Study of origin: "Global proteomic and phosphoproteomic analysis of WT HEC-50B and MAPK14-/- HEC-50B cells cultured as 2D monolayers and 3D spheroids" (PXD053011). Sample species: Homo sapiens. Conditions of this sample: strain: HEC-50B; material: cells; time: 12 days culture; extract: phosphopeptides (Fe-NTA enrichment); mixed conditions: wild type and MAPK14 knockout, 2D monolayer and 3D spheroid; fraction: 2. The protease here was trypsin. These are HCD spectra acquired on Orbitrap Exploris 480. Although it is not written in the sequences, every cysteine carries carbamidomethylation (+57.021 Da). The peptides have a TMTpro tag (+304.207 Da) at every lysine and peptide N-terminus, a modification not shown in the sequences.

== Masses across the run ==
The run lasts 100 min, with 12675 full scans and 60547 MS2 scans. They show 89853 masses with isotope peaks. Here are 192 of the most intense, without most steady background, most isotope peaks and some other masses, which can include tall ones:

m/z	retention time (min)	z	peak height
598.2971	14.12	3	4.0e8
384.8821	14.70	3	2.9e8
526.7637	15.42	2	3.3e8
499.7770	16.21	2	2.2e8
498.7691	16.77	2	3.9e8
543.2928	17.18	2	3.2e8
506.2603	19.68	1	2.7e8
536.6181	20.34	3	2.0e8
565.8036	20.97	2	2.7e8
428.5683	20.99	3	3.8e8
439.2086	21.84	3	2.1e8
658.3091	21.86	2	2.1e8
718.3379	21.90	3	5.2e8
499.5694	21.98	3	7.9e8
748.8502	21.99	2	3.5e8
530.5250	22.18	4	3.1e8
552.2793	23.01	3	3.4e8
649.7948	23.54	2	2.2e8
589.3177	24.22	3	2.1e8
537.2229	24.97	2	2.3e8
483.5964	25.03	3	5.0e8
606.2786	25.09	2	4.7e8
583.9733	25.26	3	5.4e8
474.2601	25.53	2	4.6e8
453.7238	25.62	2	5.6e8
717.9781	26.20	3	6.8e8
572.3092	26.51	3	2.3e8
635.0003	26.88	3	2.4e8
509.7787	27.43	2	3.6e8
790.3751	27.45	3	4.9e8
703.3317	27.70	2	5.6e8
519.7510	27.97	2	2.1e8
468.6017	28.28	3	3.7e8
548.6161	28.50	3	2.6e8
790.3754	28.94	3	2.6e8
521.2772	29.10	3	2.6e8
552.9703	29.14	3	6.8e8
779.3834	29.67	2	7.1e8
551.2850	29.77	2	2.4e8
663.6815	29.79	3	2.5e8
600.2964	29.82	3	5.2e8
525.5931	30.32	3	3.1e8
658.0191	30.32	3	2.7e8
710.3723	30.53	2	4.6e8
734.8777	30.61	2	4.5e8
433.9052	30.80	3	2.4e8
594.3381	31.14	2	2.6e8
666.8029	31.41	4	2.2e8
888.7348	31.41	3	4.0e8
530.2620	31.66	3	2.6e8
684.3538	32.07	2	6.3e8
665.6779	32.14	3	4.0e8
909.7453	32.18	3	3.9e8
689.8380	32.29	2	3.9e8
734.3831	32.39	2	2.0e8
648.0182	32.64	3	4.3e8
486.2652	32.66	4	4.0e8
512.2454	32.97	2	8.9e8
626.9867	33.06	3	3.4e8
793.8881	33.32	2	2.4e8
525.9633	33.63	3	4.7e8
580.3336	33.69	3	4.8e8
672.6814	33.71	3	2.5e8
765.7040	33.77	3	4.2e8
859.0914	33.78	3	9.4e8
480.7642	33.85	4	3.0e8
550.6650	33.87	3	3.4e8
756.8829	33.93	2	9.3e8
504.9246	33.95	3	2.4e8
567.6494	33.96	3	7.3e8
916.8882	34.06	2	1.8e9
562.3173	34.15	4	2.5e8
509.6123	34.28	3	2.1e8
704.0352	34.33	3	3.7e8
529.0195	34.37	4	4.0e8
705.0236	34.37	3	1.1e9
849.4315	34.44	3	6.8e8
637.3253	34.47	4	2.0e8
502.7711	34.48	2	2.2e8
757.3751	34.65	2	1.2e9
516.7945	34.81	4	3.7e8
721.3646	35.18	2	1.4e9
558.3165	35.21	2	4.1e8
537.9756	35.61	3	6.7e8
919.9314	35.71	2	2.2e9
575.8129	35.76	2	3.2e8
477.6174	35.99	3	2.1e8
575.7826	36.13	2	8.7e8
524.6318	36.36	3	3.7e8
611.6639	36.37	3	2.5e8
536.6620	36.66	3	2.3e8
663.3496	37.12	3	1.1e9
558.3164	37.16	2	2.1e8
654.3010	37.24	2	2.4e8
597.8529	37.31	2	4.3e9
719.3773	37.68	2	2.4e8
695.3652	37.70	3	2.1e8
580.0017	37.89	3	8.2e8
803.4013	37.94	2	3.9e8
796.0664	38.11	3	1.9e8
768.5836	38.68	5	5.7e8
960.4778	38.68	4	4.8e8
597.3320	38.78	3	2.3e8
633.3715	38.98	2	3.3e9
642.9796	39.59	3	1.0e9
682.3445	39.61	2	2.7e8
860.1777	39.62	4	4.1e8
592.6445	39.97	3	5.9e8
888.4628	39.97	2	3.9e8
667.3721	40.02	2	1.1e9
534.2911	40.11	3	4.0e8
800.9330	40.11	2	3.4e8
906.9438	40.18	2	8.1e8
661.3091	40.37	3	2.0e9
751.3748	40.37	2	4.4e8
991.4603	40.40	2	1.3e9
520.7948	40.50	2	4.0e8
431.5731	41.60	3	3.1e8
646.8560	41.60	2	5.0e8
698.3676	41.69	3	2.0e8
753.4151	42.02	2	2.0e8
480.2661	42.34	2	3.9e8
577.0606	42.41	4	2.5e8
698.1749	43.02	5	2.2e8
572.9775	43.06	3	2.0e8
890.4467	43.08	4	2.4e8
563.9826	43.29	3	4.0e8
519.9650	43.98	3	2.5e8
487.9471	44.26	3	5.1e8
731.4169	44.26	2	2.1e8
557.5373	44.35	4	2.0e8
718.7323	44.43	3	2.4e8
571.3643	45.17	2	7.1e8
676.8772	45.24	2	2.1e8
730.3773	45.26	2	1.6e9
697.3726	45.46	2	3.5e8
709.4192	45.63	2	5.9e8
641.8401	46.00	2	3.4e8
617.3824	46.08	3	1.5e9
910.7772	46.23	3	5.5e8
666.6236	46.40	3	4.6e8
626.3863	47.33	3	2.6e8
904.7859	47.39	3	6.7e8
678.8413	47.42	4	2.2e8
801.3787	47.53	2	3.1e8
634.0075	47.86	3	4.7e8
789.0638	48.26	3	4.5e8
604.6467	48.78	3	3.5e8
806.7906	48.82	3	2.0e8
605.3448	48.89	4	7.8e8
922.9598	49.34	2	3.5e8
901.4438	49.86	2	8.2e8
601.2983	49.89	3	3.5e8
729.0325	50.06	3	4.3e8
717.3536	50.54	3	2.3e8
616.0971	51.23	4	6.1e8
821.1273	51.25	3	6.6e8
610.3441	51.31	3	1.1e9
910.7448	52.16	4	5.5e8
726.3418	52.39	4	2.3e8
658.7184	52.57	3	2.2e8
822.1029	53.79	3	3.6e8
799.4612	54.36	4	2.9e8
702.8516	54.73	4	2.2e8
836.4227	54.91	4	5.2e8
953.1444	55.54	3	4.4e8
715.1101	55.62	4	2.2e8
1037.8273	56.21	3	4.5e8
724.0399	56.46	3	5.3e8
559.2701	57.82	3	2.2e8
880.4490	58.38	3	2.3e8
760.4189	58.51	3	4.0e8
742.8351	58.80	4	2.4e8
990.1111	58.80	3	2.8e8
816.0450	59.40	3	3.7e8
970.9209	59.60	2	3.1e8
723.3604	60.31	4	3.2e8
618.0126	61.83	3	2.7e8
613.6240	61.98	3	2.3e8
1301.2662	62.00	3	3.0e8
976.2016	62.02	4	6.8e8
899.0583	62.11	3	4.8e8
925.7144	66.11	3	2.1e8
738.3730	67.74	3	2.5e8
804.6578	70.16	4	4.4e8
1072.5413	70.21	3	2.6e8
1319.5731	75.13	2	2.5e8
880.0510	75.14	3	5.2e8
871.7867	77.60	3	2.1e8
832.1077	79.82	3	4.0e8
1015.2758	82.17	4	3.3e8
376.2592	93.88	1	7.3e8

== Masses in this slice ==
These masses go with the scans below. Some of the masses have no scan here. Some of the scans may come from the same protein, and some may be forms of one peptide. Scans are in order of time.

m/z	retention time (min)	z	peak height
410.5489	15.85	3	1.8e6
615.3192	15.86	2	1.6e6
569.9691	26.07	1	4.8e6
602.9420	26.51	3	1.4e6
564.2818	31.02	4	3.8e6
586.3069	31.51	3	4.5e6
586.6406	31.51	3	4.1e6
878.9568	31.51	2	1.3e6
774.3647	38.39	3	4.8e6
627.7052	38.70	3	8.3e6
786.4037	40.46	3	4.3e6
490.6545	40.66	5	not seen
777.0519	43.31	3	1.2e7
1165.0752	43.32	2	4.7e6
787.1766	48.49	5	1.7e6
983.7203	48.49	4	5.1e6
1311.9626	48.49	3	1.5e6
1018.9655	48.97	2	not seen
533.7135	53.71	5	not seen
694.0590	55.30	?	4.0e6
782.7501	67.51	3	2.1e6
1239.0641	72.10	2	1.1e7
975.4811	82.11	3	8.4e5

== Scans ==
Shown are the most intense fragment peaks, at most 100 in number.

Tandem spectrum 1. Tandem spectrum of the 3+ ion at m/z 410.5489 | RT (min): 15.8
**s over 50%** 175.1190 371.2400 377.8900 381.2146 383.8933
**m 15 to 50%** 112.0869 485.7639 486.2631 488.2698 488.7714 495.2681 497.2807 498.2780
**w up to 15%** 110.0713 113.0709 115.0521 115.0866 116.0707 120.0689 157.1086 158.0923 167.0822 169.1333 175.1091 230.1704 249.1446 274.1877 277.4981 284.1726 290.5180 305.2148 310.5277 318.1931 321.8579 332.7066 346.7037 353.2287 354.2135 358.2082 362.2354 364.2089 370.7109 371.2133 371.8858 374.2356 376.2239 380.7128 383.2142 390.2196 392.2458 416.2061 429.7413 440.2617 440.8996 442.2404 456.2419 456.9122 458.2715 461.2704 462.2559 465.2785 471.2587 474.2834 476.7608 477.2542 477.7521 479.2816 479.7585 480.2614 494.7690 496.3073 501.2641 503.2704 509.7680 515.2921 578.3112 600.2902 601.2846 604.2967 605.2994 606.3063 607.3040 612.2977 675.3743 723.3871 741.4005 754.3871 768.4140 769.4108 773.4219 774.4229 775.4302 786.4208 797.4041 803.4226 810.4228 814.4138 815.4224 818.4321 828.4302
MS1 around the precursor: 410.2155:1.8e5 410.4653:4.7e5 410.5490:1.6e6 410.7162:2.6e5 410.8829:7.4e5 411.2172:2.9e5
Fragment ions: imm. R-NH3 = 112.0869, y1-H2O = 157.1086, y1-NH3 = 158.0923, y1 = 175.1190, y5-H3PO4++ = 249.1446, y2 = 274.1877, intact tag = 305.2148, b3++ = 318.1931, b4++ = 346.7037, y3-H2O = 353.2287, y3-NH3 = 354.2135, y7-H3PO4++ = 370.7109, y3 = 371.2400, precursor-H3PO4+++ = 377.8900, b5-H3PO4++ = 381.2146, b1 = 392.2458, b6-H3PO4++ = 429.7413, y4-H3PO4 = 440.2617, b2-H2O = 461.2704, b2 = 479.2816, y5-H3PO4 = 497.2807, b4-NH3 = 675.3743
Peptide call: SSRGS(ph)PVR
Estimated confidence: almost certain, 99%
Source protein: Ubiquitin carboxyl-terminal hydrolase 39 (USP39, Q53GS9)

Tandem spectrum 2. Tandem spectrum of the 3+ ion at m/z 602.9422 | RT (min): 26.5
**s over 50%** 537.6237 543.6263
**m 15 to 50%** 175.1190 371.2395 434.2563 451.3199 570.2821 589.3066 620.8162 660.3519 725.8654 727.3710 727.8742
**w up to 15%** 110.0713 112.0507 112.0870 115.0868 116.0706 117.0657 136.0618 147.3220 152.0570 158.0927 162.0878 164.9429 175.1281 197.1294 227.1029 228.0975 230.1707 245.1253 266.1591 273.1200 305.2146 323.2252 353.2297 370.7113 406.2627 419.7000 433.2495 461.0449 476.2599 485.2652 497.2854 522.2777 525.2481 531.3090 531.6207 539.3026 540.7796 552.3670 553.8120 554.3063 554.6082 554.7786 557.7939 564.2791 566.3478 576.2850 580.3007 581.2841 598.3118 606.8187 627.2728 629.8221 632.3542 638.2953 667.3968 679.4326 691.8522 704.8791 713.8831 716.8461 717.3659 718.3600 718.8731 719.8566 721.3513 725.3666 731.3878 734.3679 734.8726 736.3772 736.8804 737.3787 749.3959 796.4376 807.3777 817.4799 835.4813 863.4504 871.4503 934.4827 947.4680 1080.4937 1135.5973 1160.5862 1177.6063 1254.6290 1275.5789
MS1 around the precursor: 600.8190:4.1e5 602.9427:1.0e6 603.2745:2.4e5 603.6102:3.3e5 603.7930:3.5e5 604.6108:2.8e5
Fragment ions: imm. R-NH3 = 112.0870, y1-NH3 = 158.0927, y1 = 175.1190, intact tag = 305.2146, y3-H2O = 353.2297, y7-H3PO4++ = 370.7113, y3 = 371.2395, a1 = 406.2627, y7++ = 419.7000, b1 = 434.2563, y5-H3PO4 = 497.2854, y10-H3PO4++ = 525.2481, b2 = 531.3090, b8-H3PO4++ = 557.7939, precursor-H3PO4+++ = 570.2821, a3 = 632.3542, y12-H3PO4++ = 638.2953, b3 = 660.3519, b4 = 731.3878, b6-H3PO4 = 871.4503, y12-H3PO4 = 1275.5789
Peptide call: EPEAAS(ph)SRGS(ph)PVR
Estimated confidence: highly likely, 95%
Source protein: Ubiquitin carboxyl-terminal hydrolase 39 (USP39, Q53GS9)

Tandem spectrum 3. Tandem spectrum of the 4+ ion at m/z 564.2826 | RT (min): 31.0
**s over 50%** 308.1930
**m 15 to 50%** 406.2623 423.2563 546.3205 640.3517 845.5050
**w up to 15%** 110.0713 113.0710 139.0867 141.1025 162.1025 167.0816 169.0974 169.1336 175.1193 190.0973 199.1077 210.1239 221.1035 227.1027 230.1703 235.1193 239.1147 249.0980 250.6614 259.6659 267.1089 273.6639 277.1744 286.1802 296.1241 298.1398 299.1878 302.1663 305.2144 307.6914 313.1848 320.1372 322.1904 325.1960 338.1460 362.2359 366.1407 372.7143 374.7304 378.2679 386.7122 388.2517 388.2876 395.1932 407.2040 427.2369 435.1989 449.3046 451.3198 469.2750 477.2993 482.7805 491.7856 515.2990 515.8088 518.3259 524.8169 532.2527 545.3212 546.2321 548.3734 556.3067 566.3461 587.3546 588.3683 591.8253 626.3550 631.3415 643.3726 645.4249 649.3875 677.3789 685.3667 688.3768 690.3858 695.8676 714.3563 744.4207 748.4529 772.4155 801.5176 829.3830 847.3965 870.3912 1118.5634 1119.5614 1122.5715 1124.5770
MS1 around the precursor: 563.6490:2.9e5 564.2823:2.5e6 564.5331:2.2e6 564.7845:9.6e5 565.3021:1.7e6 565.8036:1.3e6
Fragment ions: nothing assigned
Peptide call: no confident match

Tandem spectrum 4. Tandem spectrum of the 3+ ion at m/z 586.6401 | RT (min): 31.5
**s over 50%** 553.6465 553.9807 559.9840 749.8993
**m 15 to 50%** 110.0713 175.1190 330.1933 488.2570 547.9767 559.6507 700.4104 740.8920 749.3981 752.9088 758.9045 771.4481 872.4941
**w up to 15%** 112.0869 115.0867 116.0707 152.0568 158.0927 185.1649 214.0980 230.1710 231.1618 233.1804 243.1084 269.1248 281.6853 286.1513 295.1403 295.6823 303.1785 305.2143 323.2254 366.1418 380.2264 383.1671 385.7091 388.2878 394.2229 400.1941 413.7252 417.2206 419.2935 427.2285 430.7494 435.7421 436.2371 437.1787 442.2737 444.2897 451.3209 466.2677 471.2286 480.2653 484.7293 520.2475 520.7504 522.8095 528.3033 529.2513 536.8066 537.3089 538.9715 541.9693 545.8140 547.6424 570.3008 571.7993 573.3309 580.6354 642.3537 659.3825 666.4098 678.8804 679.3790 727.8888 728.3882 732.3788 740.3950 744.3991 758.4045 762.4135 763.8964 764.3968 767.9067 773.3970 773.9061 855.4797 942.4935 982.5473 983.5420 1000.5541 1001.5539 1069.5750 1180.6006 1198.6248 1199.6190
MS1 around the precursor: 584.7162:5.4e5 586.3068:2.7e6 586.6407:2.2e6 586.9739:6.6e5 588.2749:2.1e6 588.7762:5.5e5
Fragment ions: imm. R-NH3 = 112.0869, y1-NH3 = 158.0927, y1 = 175.1190, b1++ = 231.1618, y2-NH3 = 286.1513, b2++ = 295.6823, y2 = 303.1785, intact tag = 305.2143, b3-H3PO4++ = 330.1933, b4-H3PO4++ = 394.2229, y3-NH3 = 400.1941, y3 = 417.2206, y4-NH3 = 471.2286, b6-H3PO4++ = 480.2653, b5-H2O++ = 484.7293, y4 = 488.2570, b6-H2O++ = 520.2475, b6-H2O++ isotope = 520.7504, b6++ = 529.2513, b7-H3PO4++ = 536.8066, b7-H3PO4++ isotope = 537.3089, precursor-H3PO4+++ = 553.6465, precursor-H3PO4+++ isotope = 553.9807, y5-NH3 = 570.3008, b2-NH3 = 573.3309, precursor-NH3+++ = 580.6354, b3-H3PO4 = 659.3825, b10-H3PO4++ = 678.8804, b10-H3PO4++ isotope = 679.3790, y6 = 700.4104, y7 = 771.4481, y8 = 872.4941, y9-H2O = 982.5473, y9-H2O isotope = 983.5420, y9 = 1000.5541, y9 isotope = 1001.5539, y10-H3PO4 = 1069.5750, y11-H3PO4 = 1198.6248, y11-H3PO4 isotope = 1199.6190
Peptide call: RES(ph)QTALVANQR via the M+1 peak
Estimated confidence: almost certain, 99%
Source protein: Transmembrane protein 100 (TMEM100, Q9NV29)

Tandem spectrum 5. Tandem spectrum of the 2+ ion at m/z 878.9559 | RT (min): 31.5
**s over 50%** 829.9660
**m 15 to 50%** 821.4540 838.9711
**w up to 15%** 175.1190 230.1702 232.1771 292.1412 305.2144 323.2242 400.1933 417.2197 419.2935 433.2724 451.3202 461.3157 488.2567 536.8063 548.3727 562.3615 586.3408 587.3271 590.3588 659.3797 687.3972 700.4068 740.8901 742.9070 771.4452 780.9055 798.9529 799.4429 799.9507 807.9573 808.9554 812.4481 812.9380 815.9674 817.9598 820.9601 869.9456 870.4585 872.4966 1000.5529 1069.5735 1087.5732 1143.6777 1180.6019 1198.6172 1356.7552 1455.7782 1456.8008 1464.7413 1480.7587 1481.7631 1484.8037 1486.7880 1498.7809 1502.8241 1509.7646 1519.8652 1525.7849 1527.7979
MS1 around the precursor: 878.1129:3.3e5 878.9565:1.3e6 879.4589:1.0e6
Fragment ions: y1 = 175.1190, intact tag = 305.2144, y3-NH3 = 400.1933, y3 = 417.2197, b1 = 461.3157, y4 = 488.2567, b7-H3PO4++ = 536.8063, a2 = 562.3615, b8-H3PO4++ = 586.3408, y5 = 587.3271, b2 = 590.3588, b3-H3PO4 = 659.3797, y6 = 700.4068, b11-H3PO4++ = 742.9070, y7 = 771.4452, precursor-H3PO4++ = 829.9660, precursor-H2O++ = 869.9456, y8 = 872.4966, y9 = 1000.5529, y10-H3PO4 = 1069.5735, y11-H3PO4 = 1198.6172, b10-H3PO4 = 1356.7552, b11-H3PO4 = 1484.8037
Peptide call: RES(ph)QTALVANQR
Estimated confidence: almost certain, 99%
Source protein: Transmembrane protein 100 (TMEM100, Q9NV29)

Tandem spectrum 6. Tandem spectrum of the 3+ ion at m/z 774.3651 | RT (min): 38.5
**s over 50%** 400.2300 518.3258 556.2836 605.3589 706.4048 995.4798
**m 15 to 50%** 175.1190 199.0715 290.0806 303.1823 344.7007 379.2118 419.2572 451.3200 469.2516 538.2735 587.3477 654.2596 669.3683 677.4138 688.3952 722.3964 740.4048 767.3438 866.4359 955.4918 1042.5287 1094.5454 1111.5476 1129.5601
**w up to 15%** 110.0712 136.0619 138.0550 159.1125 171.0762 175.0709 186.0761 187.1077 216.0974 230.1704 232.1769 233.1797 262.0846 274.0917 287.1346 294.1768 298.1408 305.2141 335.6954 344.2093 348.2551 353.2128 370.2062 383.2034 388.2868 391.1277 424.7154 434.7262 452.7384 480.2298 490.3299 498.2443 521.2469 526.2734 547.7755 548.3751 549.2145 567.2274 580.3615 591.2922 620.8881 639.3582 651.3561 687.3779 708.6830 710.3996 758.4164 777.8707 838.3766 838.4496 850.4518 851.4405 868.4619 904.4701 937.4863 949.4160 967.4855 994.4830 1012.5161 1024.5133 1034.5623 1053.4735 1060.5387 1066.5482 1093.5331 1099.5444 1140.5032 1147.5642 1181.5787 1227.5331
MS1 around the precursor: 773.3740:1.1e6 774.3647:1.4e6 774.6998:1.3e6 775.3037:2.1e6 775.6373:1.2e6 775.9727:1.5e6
Fragment ions: internal VS-CO = 159.1125, internal SS = 175.0709, y1 = 175.1190, internal VS = 187.1077, internal SQ = 216.0974, internal TC = 262.0846, internal SQA = 287.1346, internal CE = 290.0806, intact tag = 305.2141, y3-NH3 = 383.2034, internal TCE = 391.1277, y3 = 400.2300, b1 = 419.2572, y4-H3PO4 = 469.2516, a2 = 490.3299, b2 = 518.3258, y4-H2O = 549.2145, y5-H3PO4 = 556.2836, y4 = 567.2274, b3-H2O = 587.3477, b3 = 605.3589, y5 = 654.2596, y6-H3PO4 = 669.3683, b4-H2O = 688.3952, b4 = 706.4048, y7-H3PO4 = 740.4048, y6 = 767.3438, y7 = 838.3766, b5 = 866.4359, y8-H3PO4 = 868.4619, y8-NH3 = 949.4160, y9-H3PO4 = 955.4918, a6 = 967.4855, b6 = 995.4798, y10-H3PO4 = 1042.5287, y9 = 1053.4735, a7 = 1066.5482, b7 = 1094.5454, y11-H3PO4 = 1129.5601, y10 = 1140.5032, b8 = 1181.5787, y11 = 1227.5331
Peptide call: NVSTCEVSSSQAISS(ph)PQR
Estimated confidence: almost certain, 99%
Source protein: Homeodomain-interacting protein kinase 2 (HIPK2, Q9H2X6)

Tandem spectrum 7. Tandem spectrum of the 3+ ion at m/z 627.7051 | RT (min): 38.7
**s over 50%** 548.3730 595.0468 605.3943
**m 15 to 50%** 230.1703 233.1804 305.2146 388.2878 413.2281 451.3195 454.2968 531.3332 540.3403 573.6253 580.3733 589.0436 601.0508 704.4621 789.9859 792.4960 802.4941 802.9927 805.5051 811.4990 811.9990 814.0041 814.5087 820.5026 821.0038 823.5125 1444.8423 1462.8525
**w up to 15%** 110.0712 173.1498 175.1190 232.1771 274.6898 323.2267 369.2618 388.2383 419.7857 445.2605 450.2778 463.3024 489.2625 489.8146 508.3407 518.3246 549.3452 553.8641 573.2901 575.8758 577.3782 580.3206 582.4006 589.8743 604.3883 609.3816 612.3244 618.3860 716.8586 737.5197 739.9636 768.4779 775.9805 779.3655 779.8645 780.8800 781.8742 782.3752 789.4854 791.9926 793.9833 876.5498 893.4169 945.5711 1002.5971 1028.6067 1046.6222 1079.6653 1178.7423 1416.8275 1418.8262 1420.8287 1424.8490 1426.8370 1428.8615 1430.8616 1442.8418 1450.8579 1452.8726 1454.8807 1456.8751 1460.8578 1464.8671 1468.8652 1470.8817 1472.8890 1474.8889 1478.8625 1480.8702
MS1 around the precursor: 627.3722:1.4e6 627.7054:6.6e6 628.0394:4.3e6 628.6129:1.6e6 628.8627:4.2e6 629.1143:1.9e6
Fragment ions: y2++ = 274.6898, intact tag = 305.2146, b1++ = 369.2618, b2++ = 419.7857, y1 = 451.3195, b3-H3PO4++ = 454.2968, b4-H3PO4++ = 489.8146, b5-H3PO4++ = 540.3403, y2 = 548.3730, b5-H2O++ = 580.3206, b6-H3PO4++ = 589.8743, precursor-H3PO4+++ = 595.0468, y3 = 605.3943, b7-H3PO4++ = 618.3860, y4 = 704.4621, b1 = 737.5197, y5 = 805.5051, y6 = 876.5498, y7-H3PO4 = 945.5711, y8-H3PO4 = 1046.6222, b5-H3PO4 = 1079.6653, b6-H3PO4 = 1178.7423
Peptide call: KTS(ph)ATVGPK
Estimated confidence: almost certain, 98%
Source protein: Histone H2AX (H2AX, P16104)

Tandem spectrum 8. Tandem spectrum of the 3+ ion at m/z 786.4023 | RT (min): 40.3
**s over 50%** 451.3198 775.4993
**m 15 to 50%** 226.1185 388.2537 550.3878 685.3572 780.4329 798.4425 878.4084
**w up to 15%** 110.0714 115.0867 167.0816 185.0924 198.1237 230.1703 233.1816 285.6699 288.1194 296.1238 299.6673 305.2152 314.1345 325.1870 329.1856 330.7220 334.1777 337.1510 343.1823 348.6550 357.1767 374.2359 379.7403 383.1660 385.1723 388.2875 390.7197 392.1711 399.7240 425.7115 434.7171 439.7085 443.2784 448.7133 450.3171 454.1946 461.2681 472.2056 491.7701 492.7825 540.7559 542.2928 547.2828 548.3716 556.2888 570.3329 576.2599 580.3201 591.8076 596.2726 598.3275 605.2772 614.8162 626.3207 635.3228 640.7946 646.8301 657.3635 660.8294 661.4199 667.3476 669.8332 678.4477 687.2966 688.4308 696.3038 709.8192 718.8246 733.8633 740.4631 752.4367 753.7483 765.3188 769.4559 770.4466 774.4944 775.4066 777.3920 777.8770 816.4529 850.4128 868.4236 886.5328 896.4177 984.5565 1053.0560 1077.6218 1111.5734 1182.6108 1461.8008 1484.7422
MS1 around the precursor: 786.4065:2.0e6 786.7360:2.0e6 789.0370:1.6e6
Fragment ions: imm. H = 110.0714, internal PS-H2O = 167.0816, internal PS = 185.0924, internal QP-CO = 198.1237, internal QP = 226.1185, internal SEA = 288.1194, internal PSE-H2O = 296.1238, b3-H3PO4++ = 299.6673, intact tag = 305.2152, internal PSE = 314.1345, internal PQV = 325.1870, b4-H3PO4++ = 343.1823, b3++ = 348.6550, y4-NH3++ = 379.7403, b4-H2O++ = 383.1660, internal PSEA = 385.1723, y4++ = 388.2537, b4++ = 392.1711, b5-H3PO4++ = 399.7240, b5-H2O++ = 439.7085, b5++ = 448.7133, y1 = 451.3198, b2-H3PO4 = 461.2681, internal PSEAS = 472.2056, b7-H3PO4++ = 491.7701, b7++ = 540.7559, y2 = 550.3878, b8-H3PO4++ = 556.2888, b9-H3PO4++ = 591.8076, b8-H2O++ = 596.2726, b3-H3PO4 = 598.3275, b8++ = 605.2772, b10-H3PO4++ = 635.3228, b9++ = 640.7946, y3-NH3 = 661.4199, y3 = 678.4477, b4-H3PO4 = 685.3572, b3 = 696.3038, b11-H2O++ = 718.8246, precursor-H3PO4+++ = 753.7483, b4-H2O = 765.3188, y4 = 775.4993, b5-H3PO4 = 798.4425, a5 = 868.4236, b5-H2O = 878.4084, y5-NH3 = 886.5328, b5 = 896.4177, y7 = 1077.6218, b8-H3PO4 = 1111.5734, b9-H3PO4 = 1182.6108, b12-H3PO4 = 1484.7422
Peptide call: S(ph)SHSLPSEASSQPQVK
Estimated confidence: highly likely, 85%
Not ruled out: SS(ph)HSLPSEASSQPQVK - less likely, 10%
Source protein: Synaptojanin-1 (SYNJ1, O43426)

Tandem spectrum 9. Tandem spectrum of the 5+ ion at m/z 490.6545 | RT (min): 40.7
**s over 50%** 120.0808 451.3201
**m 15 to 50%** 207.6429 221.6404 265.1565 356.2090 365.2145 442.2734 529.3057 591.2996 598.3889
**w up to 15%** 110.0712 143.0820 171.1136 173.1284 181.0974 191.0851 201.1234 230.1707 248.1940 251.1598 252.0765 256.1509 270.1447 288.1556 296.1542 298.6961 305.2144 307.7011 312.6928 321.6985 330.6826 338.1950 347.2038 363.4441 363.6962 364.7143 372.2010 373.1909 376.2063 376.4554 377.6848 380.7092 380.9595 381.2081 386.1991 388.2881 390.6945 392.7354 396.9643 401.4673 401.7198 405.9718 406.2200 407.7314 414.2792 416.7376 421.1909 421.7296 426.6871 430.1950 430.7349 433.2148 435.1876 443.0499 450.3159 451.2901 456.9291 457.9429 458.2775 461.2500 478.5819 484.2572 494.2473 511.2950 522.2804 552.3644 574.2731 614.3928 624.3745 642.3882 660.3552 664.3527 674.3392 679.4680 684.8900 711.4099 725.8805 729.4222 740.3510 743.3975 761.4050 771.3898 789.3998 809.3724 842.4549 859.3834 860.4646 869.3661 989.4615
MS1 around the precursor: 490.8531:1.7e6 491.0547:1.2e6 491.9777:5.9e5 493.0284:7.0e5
Fragment ions: nothing assigned
Peptide call: unassigned

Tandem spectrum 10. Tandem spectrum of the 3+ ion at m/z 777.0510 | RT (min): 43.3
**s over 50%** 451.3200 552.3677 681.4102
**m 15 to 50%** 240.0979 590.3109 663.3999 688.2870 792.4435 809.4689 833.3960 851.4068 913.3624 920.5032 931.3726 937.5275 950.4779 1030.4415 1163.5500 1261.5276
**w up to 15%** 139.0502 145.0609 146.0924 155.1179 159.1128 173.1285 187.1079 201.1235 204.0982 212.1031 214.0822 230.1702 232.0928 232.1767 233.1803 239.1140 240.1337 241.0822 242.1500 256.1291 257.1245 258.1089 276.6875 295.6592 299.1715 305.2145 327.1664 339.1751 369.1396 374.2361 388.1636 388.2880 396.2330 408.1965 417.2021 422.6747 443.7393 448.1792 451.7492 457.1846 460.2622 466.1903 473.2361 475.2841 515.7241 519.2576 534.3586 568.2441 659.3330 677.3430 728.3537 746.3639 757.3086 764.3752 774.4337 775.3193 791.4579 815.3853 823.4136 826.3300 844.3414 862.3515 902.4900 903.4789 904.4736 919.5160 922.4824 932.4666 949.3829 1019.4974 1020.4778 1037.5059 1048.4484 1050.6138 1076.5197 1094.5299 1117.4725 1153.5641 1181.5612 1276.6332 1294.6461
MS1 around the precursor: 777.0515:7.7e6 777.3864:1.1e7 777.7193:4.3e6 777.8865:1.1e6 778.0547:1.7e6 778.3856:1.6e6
Fragment ions: internal SG = 145.0609, internal SV-CO = 159.1128, internal SL-CO = 173.1285, internal SV = 187.1079, internal SL = 201.1235, internal SGS-H2O = 214.0822, internal SGS = 232.0928, internal QE-H2O = 240.0979, internal LQ = 242.1500, internal QQ = 257.1245, internal QE = 258.1089, y2++ = 276.6875, intact tag = 305.2145, y4-H2O++ = 396.2330, y1 = 451.3200, y5-H2O++ = 460.2622, b2-H3PO4 = 475.2841, y2-H2O = 534.3586, y2 = 552.3677, b3-H3PO4 = 590.3109, y3-H2O = 663.3999, b4-H3PO4 = 677.3430, y3 = 681.4102, b3 = 688.2870, b4-H2O = 757.3086, b5-H3PO4 = 764.3752, b4 = 775.3193, y4-H2O = 791.4579, y4-NH3 = 792.4435, y4 = 809.4689, b5-H2O = 844.3414, b6-H3PO4 = 851.4068, b5 = 862.3515, y5-H2O = 919.5160, y5-NH3 = 920.5032, b6-H2O = 931.3726, y5 = 937.5275, b6 = 949.3829, b7-H3PO4 = 950.4779, b7-H2O = 1030.4415, b8-H3PO4 = 1037.5059, b7 = 1048.4484, y6 = 1050.6138, b9-H3PO4 = 1094.5299, b8-H2O = 1117.4725, b10-H3PO4 = 1181.5612, b10-H2O = 1261.5276, b11-H3PO4 = 1294.6461
Peptide call: S(ph)TDSSSVSGSLQQETK
Estimated confidence: highly likely, 90%
Not ruled out: ST(ph)DSSSVSGSLQQETK - less likely, 10%
Source protein: Caspase activity and apoptosis inhibitor 1 (CAAP1, Q9H8G2)

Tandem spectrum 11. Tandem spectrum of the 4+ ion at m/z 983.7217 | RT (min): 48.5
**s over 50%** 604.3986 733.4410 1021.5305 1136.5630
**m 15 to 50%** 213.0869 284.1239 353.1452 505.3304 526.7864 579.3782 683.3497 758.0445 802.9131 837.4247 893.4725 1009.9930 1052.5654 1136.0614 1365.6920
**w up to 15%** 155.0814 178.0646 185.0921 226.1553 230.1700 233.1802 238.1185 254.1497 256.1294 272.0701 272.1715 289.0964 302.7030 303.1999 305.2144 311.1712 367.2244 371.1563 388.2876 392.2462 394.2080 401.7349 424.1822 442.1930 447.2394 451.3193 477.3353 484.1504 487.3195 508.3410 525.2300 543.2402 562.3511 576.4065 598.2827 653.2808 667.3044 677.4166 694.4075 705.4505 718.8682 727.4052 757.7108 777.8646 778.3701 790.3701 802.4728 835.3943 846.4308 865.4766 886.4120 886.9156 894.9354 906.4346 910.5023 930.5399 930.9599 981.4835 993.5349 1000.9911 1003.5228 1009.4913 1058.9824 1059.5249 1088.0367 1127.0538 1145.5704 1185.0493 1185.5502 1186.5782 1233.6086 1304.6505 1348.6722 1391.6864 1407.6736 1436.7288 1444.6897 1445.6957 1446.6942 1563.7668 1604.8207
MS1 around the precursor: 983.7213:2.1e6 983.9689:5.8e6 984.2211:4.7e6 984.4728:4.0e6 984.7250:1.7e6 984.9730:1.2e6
Fragment ions: internal PG = 155.0814, internal PD-CO = 185.0921, internal PD = 213.0869, internal TPG-H2O = 238.1185, internal PGV = 254.1497, internal TPG = 256.1294, internal PDA = 284.1239, internal CQ = 289.0964, intact tag = 305.2144, internal PGVG = 311.1712, internal PDAS = 371.1563, b1 = 392.2462, internal PDASA = 442.1930, y1 = 451.3193, a2 = 477.3353, b2-H2O = 487.3195, b2 = 505.3304, y6++ = 526.7864, internal PDASAT = 543.2402, y2-NH3 = 562.3511, a3 = 576.4065, y2 = 579.3782, b3 = 604.3986, y9++ = 683.3497, y3 = 694.4075, a4 = 705.4505, y10++ = 718.8682, b4 = 733.4410, y20+++ = 790.3701, y12++ = 802.9131, y13-H3PO4++ = 837.4247, a5 = 865.4766, y13++ = 886.4120, y13++ isotope = 886.9156, b5 = 893.4725, y14-H3PO4++ = 894.9354, a6 = 993.5349, b6-H2O = 1003.5228, y17-H3PO4++ = 1009.4913, y17-H3PO4++ isotope = 1009.9930, b6 = 1021.5305, y6 = 1052.5654, y20-H3PO4++ = 1136.0614, y20-H3PO4++ isotope = 1136.5630, y20++ = 1185.0493, y20++ isotope = 1185.5502, y21-H3PO4++ = 1186.5782, b8 = 1233.6086, b9 = 1304.6505, y9-NH3 = 1348.6722, y9 = 1365.6920, b10 = 1391.6864, y10 = 1436.7288, b11-NH3 = 1445.6957, b11-NH3 isotope = 1446.6942, b12 = 1563.7668, y12 = 1604.8207
Peptide call: SIVECQPDASATPGVGTADS(ph)PAAPTDSRDDQK
Estimated confidence: almost certain, 99%
Source protein: Treslin (TICRR, Q7Z2Z1)

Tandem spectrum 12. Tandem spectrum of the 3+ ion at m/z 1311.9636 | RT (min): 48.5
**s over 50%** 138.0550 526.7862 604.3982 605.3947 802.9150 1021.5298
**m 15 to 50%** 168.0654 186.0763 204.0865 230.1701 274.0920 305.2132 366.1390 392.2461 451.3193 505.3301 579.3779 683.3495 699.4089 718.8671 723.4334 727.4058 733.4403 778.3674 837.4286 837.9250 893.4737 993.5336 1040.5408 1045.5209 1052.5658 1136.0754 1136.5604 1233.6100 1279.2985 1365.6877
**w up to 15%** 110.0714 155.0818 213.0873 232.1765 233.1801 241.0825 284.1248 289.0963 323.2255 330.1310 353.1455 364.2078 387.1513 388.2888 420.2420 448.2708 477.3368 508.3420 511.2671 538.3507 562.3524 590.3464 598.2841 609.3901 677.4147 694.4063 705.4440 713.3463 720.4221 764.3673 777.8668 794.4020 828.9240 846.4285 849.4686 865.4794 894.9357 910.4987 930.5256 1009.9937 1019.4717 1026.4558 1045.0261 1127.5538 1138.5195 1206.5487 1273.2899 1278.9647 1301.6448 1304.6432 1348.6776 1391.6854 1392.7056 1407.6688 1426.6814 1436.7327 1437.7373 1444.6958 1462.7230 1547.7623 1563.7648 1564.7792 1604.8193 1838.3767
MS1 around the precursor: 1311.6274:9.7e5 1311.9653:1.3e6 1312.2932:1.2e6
Fragment ions: internal PG = 155.0818, internal PD = 213.0873, internal PDA = 284.1248, internal CQ = 289.0963, intact tag = 305.2132, b1 = 392.2461, y1 = 451.3193, a2 = 477.3368, b2 = 505.3301, y6++ = 526.7862, y2-NH3 = 562.3524, y2 = 579.3779, b3 = 604.3982, y9++ = 683.3495, y3 = 694.4063, a4 = 705.4440, y10++ = 718.8671, b4 = 733.4403, y12-NH3++ = 794.4020, y12++ = 802.9150, y13-H3PO4++ = 837.4286, y13-H3PO4++ isotope = 837.9250, a5 = 865.4794, b5 = 893.4737, y14-H3PO4++ = 894.9357, a6 = 993.5336, b6 = 1021.5298, y6 = 1052.5658, b8 = 1233.6100, b9 = 1304.6432, y9-NH3 = 1348.6776, y9 = 1365.6877, b10 = 1391.6854, y10 = 1436.7327, y10 isotope = 1437.7373, b11-H2O = 1444.6958, b11 = 1462.7230, b12 = 1563.7648, b12 isotope = 1564.7792, y12 = 1604.8193
Peptide call: SIVECQPDASATPGVGTADS(ph)PAAPTDSRDDQK via the M+2 peak
Estimated confidence: highly likely, 95%
Source protein: Treslin (TICRR, Q7Z2Z1)

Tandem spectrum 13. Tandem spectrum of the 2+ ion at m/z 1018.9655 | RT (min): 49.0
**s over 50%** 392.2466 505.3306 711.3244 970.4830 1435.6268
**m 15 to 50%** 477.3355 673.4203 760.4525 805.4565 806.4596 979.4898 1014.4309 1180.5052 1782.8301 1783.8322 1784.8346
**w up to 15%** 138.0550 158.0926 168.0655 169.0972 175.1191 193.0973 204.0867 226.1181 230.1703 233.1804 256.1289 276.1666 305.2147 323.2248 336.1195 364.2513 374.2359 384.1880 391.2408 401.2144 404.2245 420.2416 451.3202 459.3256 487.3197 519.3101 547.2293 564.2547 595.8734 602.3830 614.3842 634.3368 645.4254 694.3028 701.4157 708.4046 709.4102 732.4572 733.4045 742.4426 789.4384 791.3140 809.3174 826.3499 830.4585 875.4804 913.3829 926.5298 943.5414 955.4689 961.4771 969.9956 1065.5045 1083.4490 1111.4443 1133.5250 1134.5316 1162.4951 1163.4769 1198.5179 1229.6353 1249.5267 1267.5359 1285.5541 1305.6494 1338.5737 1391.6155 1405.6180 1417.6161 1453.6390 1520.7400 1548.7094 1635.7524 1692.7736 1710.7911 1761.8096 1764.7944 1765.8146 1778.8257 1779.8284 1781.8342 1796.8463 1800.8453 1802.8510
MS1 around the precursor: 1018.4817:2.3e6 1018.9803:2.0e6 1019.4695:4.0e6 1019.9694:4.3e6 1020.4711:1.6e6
Fragment ions: nothing assigned
Peptide call: not identified

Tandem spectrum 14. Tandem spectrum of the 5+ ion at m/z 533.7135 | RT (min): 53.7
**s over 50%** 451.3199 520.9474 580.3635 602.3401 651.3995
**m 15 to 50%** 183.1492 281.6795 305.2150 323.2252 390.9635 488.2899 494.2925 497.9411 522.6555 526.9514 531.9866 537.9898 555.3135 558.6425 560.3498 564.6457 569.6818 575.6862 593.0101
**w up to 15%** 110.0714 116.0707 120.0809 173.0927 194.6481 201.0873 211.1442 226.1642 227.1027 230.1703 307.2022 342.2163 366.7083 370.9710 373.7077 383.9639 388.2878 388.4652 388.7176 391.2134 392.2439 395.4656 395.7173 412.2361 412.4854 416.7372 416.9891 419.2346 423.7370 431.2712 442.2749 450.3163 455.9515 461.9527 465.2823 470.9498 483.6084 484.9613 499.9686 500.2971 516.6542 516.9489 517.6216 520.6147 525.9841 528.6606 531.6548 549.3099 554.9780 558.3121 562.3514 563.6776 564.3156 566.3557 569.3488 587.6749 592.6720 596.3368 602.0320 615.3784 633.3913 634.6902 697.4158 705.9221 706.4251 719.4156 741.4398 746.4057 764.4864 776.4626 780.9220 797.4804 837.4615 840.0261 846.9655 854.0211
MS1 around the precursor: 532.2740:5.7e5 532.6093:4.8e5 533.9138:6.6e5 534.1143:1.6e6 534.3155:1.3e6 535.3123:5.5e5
Fragment ions: nothing assigned
Peptide call: not identified

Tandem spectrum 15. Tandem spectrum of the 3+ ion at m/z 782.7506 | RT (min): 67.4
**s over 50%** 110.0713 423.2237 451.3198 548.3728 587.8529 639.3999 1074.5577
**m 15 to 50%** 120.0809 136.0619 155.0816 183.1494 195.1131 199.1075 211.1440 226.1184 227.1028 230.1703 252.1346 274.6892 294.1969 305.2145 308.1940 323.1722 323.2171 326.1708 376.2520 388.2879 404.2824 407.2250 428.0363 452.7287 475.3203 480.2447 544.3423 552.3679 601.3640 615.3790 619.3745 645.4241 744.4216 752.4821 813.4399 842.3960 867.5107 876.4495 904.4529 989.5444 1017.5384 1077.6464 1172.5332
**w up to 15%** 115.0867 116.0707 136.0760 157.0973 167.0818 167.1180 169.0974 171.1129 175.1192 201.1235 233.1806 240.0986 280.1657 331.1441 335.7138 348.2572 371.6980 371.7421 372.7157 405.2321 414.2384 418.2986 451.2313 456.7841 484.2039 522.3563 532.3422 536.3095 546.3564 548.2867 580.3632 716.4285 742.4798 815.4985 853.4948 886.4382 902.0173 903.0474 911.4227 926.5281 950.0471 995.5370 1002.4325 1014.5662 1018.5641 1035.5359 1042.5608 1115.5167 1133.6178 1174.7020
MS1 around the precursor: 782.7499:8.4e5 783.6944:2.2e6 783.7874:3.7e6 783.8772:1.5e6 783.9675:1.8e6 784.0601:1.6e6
Fragment ions: internal GPP = 252.1346, intact tag = 305.2145, internal PLD = 326.1708, internal CLG = 331.1441, a1 = 348.2572, b1 = 376.2520, internal PPLD = 423.2237, y1 = 451.3198, b2 = 475.3203, internal PPLDI = 536.3095, b3-H3PO4 = 544.3423, y2 = 552.3679, y8++ = 587.8529, b4-H3PO4 = 615.3790, y3 = 639.3999, b5-H3PO4 = 744.4216, y4 = 752.4821, b5 = 842.3960, y5 = 867.5107, b6-H3PO4 = 904.4529, b6 = 1002.4325, b7-H3PO4 = 1017.5384, b8-H3PO4 = 1074.5577, y7 = 1077.6464, b7 = 1115.5167, b8 = 1172.5332, y8 = 1174.7020
Peptide call: AVS(ph)AECLGPPLDISTK
Estimated confidence: almost certain, 99%
Source protein: Kinesin-like protein KIF21B (KIF21B, O75037)

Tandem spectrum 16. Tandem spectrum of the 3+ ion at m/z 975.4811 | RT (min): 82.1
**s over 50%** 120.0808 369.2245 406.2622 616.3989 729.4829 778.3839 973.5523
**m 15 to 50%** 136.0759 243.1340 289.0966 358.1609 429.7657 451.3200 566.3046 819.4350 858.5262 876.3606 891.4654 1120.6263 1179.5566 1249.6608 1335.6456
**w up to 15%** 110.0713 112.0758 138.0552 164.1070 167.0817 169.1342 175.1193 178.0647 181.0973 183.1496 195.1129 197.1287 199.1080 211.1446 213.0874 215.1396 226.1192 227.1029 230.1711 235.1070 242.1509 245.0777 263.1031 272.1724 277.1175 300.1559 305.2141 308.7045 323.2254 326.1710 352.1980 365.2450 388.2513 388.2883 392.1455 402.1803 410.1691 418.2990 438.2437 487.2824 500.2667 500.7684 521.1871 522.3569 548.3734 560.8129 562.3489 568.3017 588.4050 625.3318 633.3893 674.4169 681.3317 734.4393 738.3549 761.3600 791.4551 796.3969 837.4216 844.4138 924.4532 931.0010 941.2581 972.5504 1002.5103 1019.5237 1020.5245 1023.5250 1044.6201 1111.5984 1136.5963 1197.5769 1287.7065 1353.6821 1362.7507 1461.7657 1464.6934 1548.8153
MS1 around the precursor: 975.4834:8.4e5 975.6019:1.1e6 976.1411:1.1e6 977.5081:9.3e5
Fragment ions: imm. F = 120.0808, y1 = 175.1193, internal PI-CO = 183.1496, internal PP = 195.1129, internal PI = 211.1446, internal PD = 213.0874, internal LE-CO = 215.1396, internal DF-CO = 235.1070, internal QL = 242.1509, internal LE = 243.1340, internal ED = 245.0777, internal DF = 263.1031, y2 = 272.1724, internal FE = 277.1175, internal CQ = 289.0966, internal LEG = 300.1559, intact tag = 305.2141, internal LPD = 326.1710, y3-NH3 = 352.1980, internal LED = 358.1609, y3 = 369.2245, internal EDF = 392.1455, internal CQL = 402.1803, b1 = 406.2622, y4-H3PO4 = 438.2437, internal EDFE = 521.1871, y5-H3PO4 = 566.3046, internal PILED = 568.3017, a3 = 588.4050, b3 = 616.3989, y6-H3PO4 = 681.3317, b4 = 729.4829, y7-H3PO4 = 778.3839, b5 = 858.5262, y7 = 876.3606, y8-H3PO4 = 891.4654, b6 = 973.5523, y9-H3PO4 = 1019.5237, b7 = 1120.6263, y10-H3PO4 = 1179.5566, b8 = 1249.6608, y12-H3PO4 = 1335.6456, b9 = 1362.7507, y13-H3PO4 = 1464.6934, b11 = 1548.8153
Peptide call: TPILEDFELEGVCQLPDQS(ph)PPR
Estimated confidence: highly likely, 90%
Source protein: Treslin (TICRR, Q7Z2Z1)

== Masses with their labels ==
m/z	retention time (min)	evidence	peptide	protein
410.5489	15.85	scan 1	SSRGS(ph)PVR	USP39
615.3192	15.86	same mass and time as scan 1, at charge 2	SSRGS(ph)PVR	USP39
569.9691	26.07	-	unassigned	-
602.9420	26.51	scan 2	EPEAAS(ph)SRGS(ph)PVR	USP39
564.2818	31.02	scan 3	unassigned	-
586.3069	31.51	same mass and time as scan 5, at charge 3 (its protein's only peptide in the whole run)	RES(ph)QTALVANQR	TMEM100 (rests on one peptide)
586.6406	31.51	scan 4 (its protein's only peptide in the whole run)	RES(ph)QTALVANQR via the M+1 peak	TMEM100 (rests on one peptide)
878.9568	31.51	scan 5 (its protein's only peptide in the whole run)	RES(ph)QTALVANQR	TMEM100 (rests on one peptide)
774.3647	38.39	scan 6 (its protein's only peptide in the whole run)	NVSTCEVSSSQAISS(ph)PQR	HIPK2 (rests on one peptide)
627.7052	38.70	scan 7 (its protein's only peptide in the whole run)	KTS(ph)ATVGPK	H2AX (rests on one peptide)
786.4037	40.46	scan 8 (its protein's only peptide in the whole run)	S(ph)SHSLPSEASSQPQVK (site uncertain)	SYNJ1 (rests on one peptide)
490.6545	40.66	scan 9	unassigned	-
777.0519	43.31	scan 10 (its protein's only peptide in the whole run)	S(ph)TDSSSVSGSLQQETK (site uncertain)	CAAP1 (rests on one peptide)
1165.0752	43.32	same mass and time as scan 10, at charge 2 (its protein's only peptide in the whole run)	S(ph)TDSSSVSGSLQQETK (site uncertain)	CAAP1 (rests on one peptide)
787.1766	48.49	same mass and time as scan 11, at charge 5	SIVECQPDASATPGVGTADS(ph)PAAPTDSRDDQK	TICRR
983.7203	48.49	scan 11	SIVECQPDASATPGVGTADS(ph)PAAPTDSRDDQK	TICRR
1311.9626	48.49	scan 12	SIVECQPDASATPGVGTADS(ph)PAAPTDSRDDQK via the M+2 peak	TICRR
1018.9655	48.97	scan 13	unassigned	-
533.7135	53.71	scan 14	unassigned	-
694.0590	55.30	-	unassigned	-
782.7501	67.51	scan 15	AVS(ph)AECLGPPLDISTK	KIF21B
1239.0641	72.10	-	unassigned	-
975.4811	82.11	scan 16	TPILEDFELEGVCQLPDQS(ph)PPR	TICRR

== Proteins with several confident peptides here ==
- Scans 1 and 2: 2 peptides of Ubiquitin carboxyl-terminal hydrolase 39 (USP39, Q53GS9). These scans cover residues 37-49 of its 565 residues.
- Scans 11, 12 and 16: 2 peptides of Treslin (TICRR, Q7Z2Z1). These scans cover residues 1394-1425 and 1732-1753 of its 1910 residues.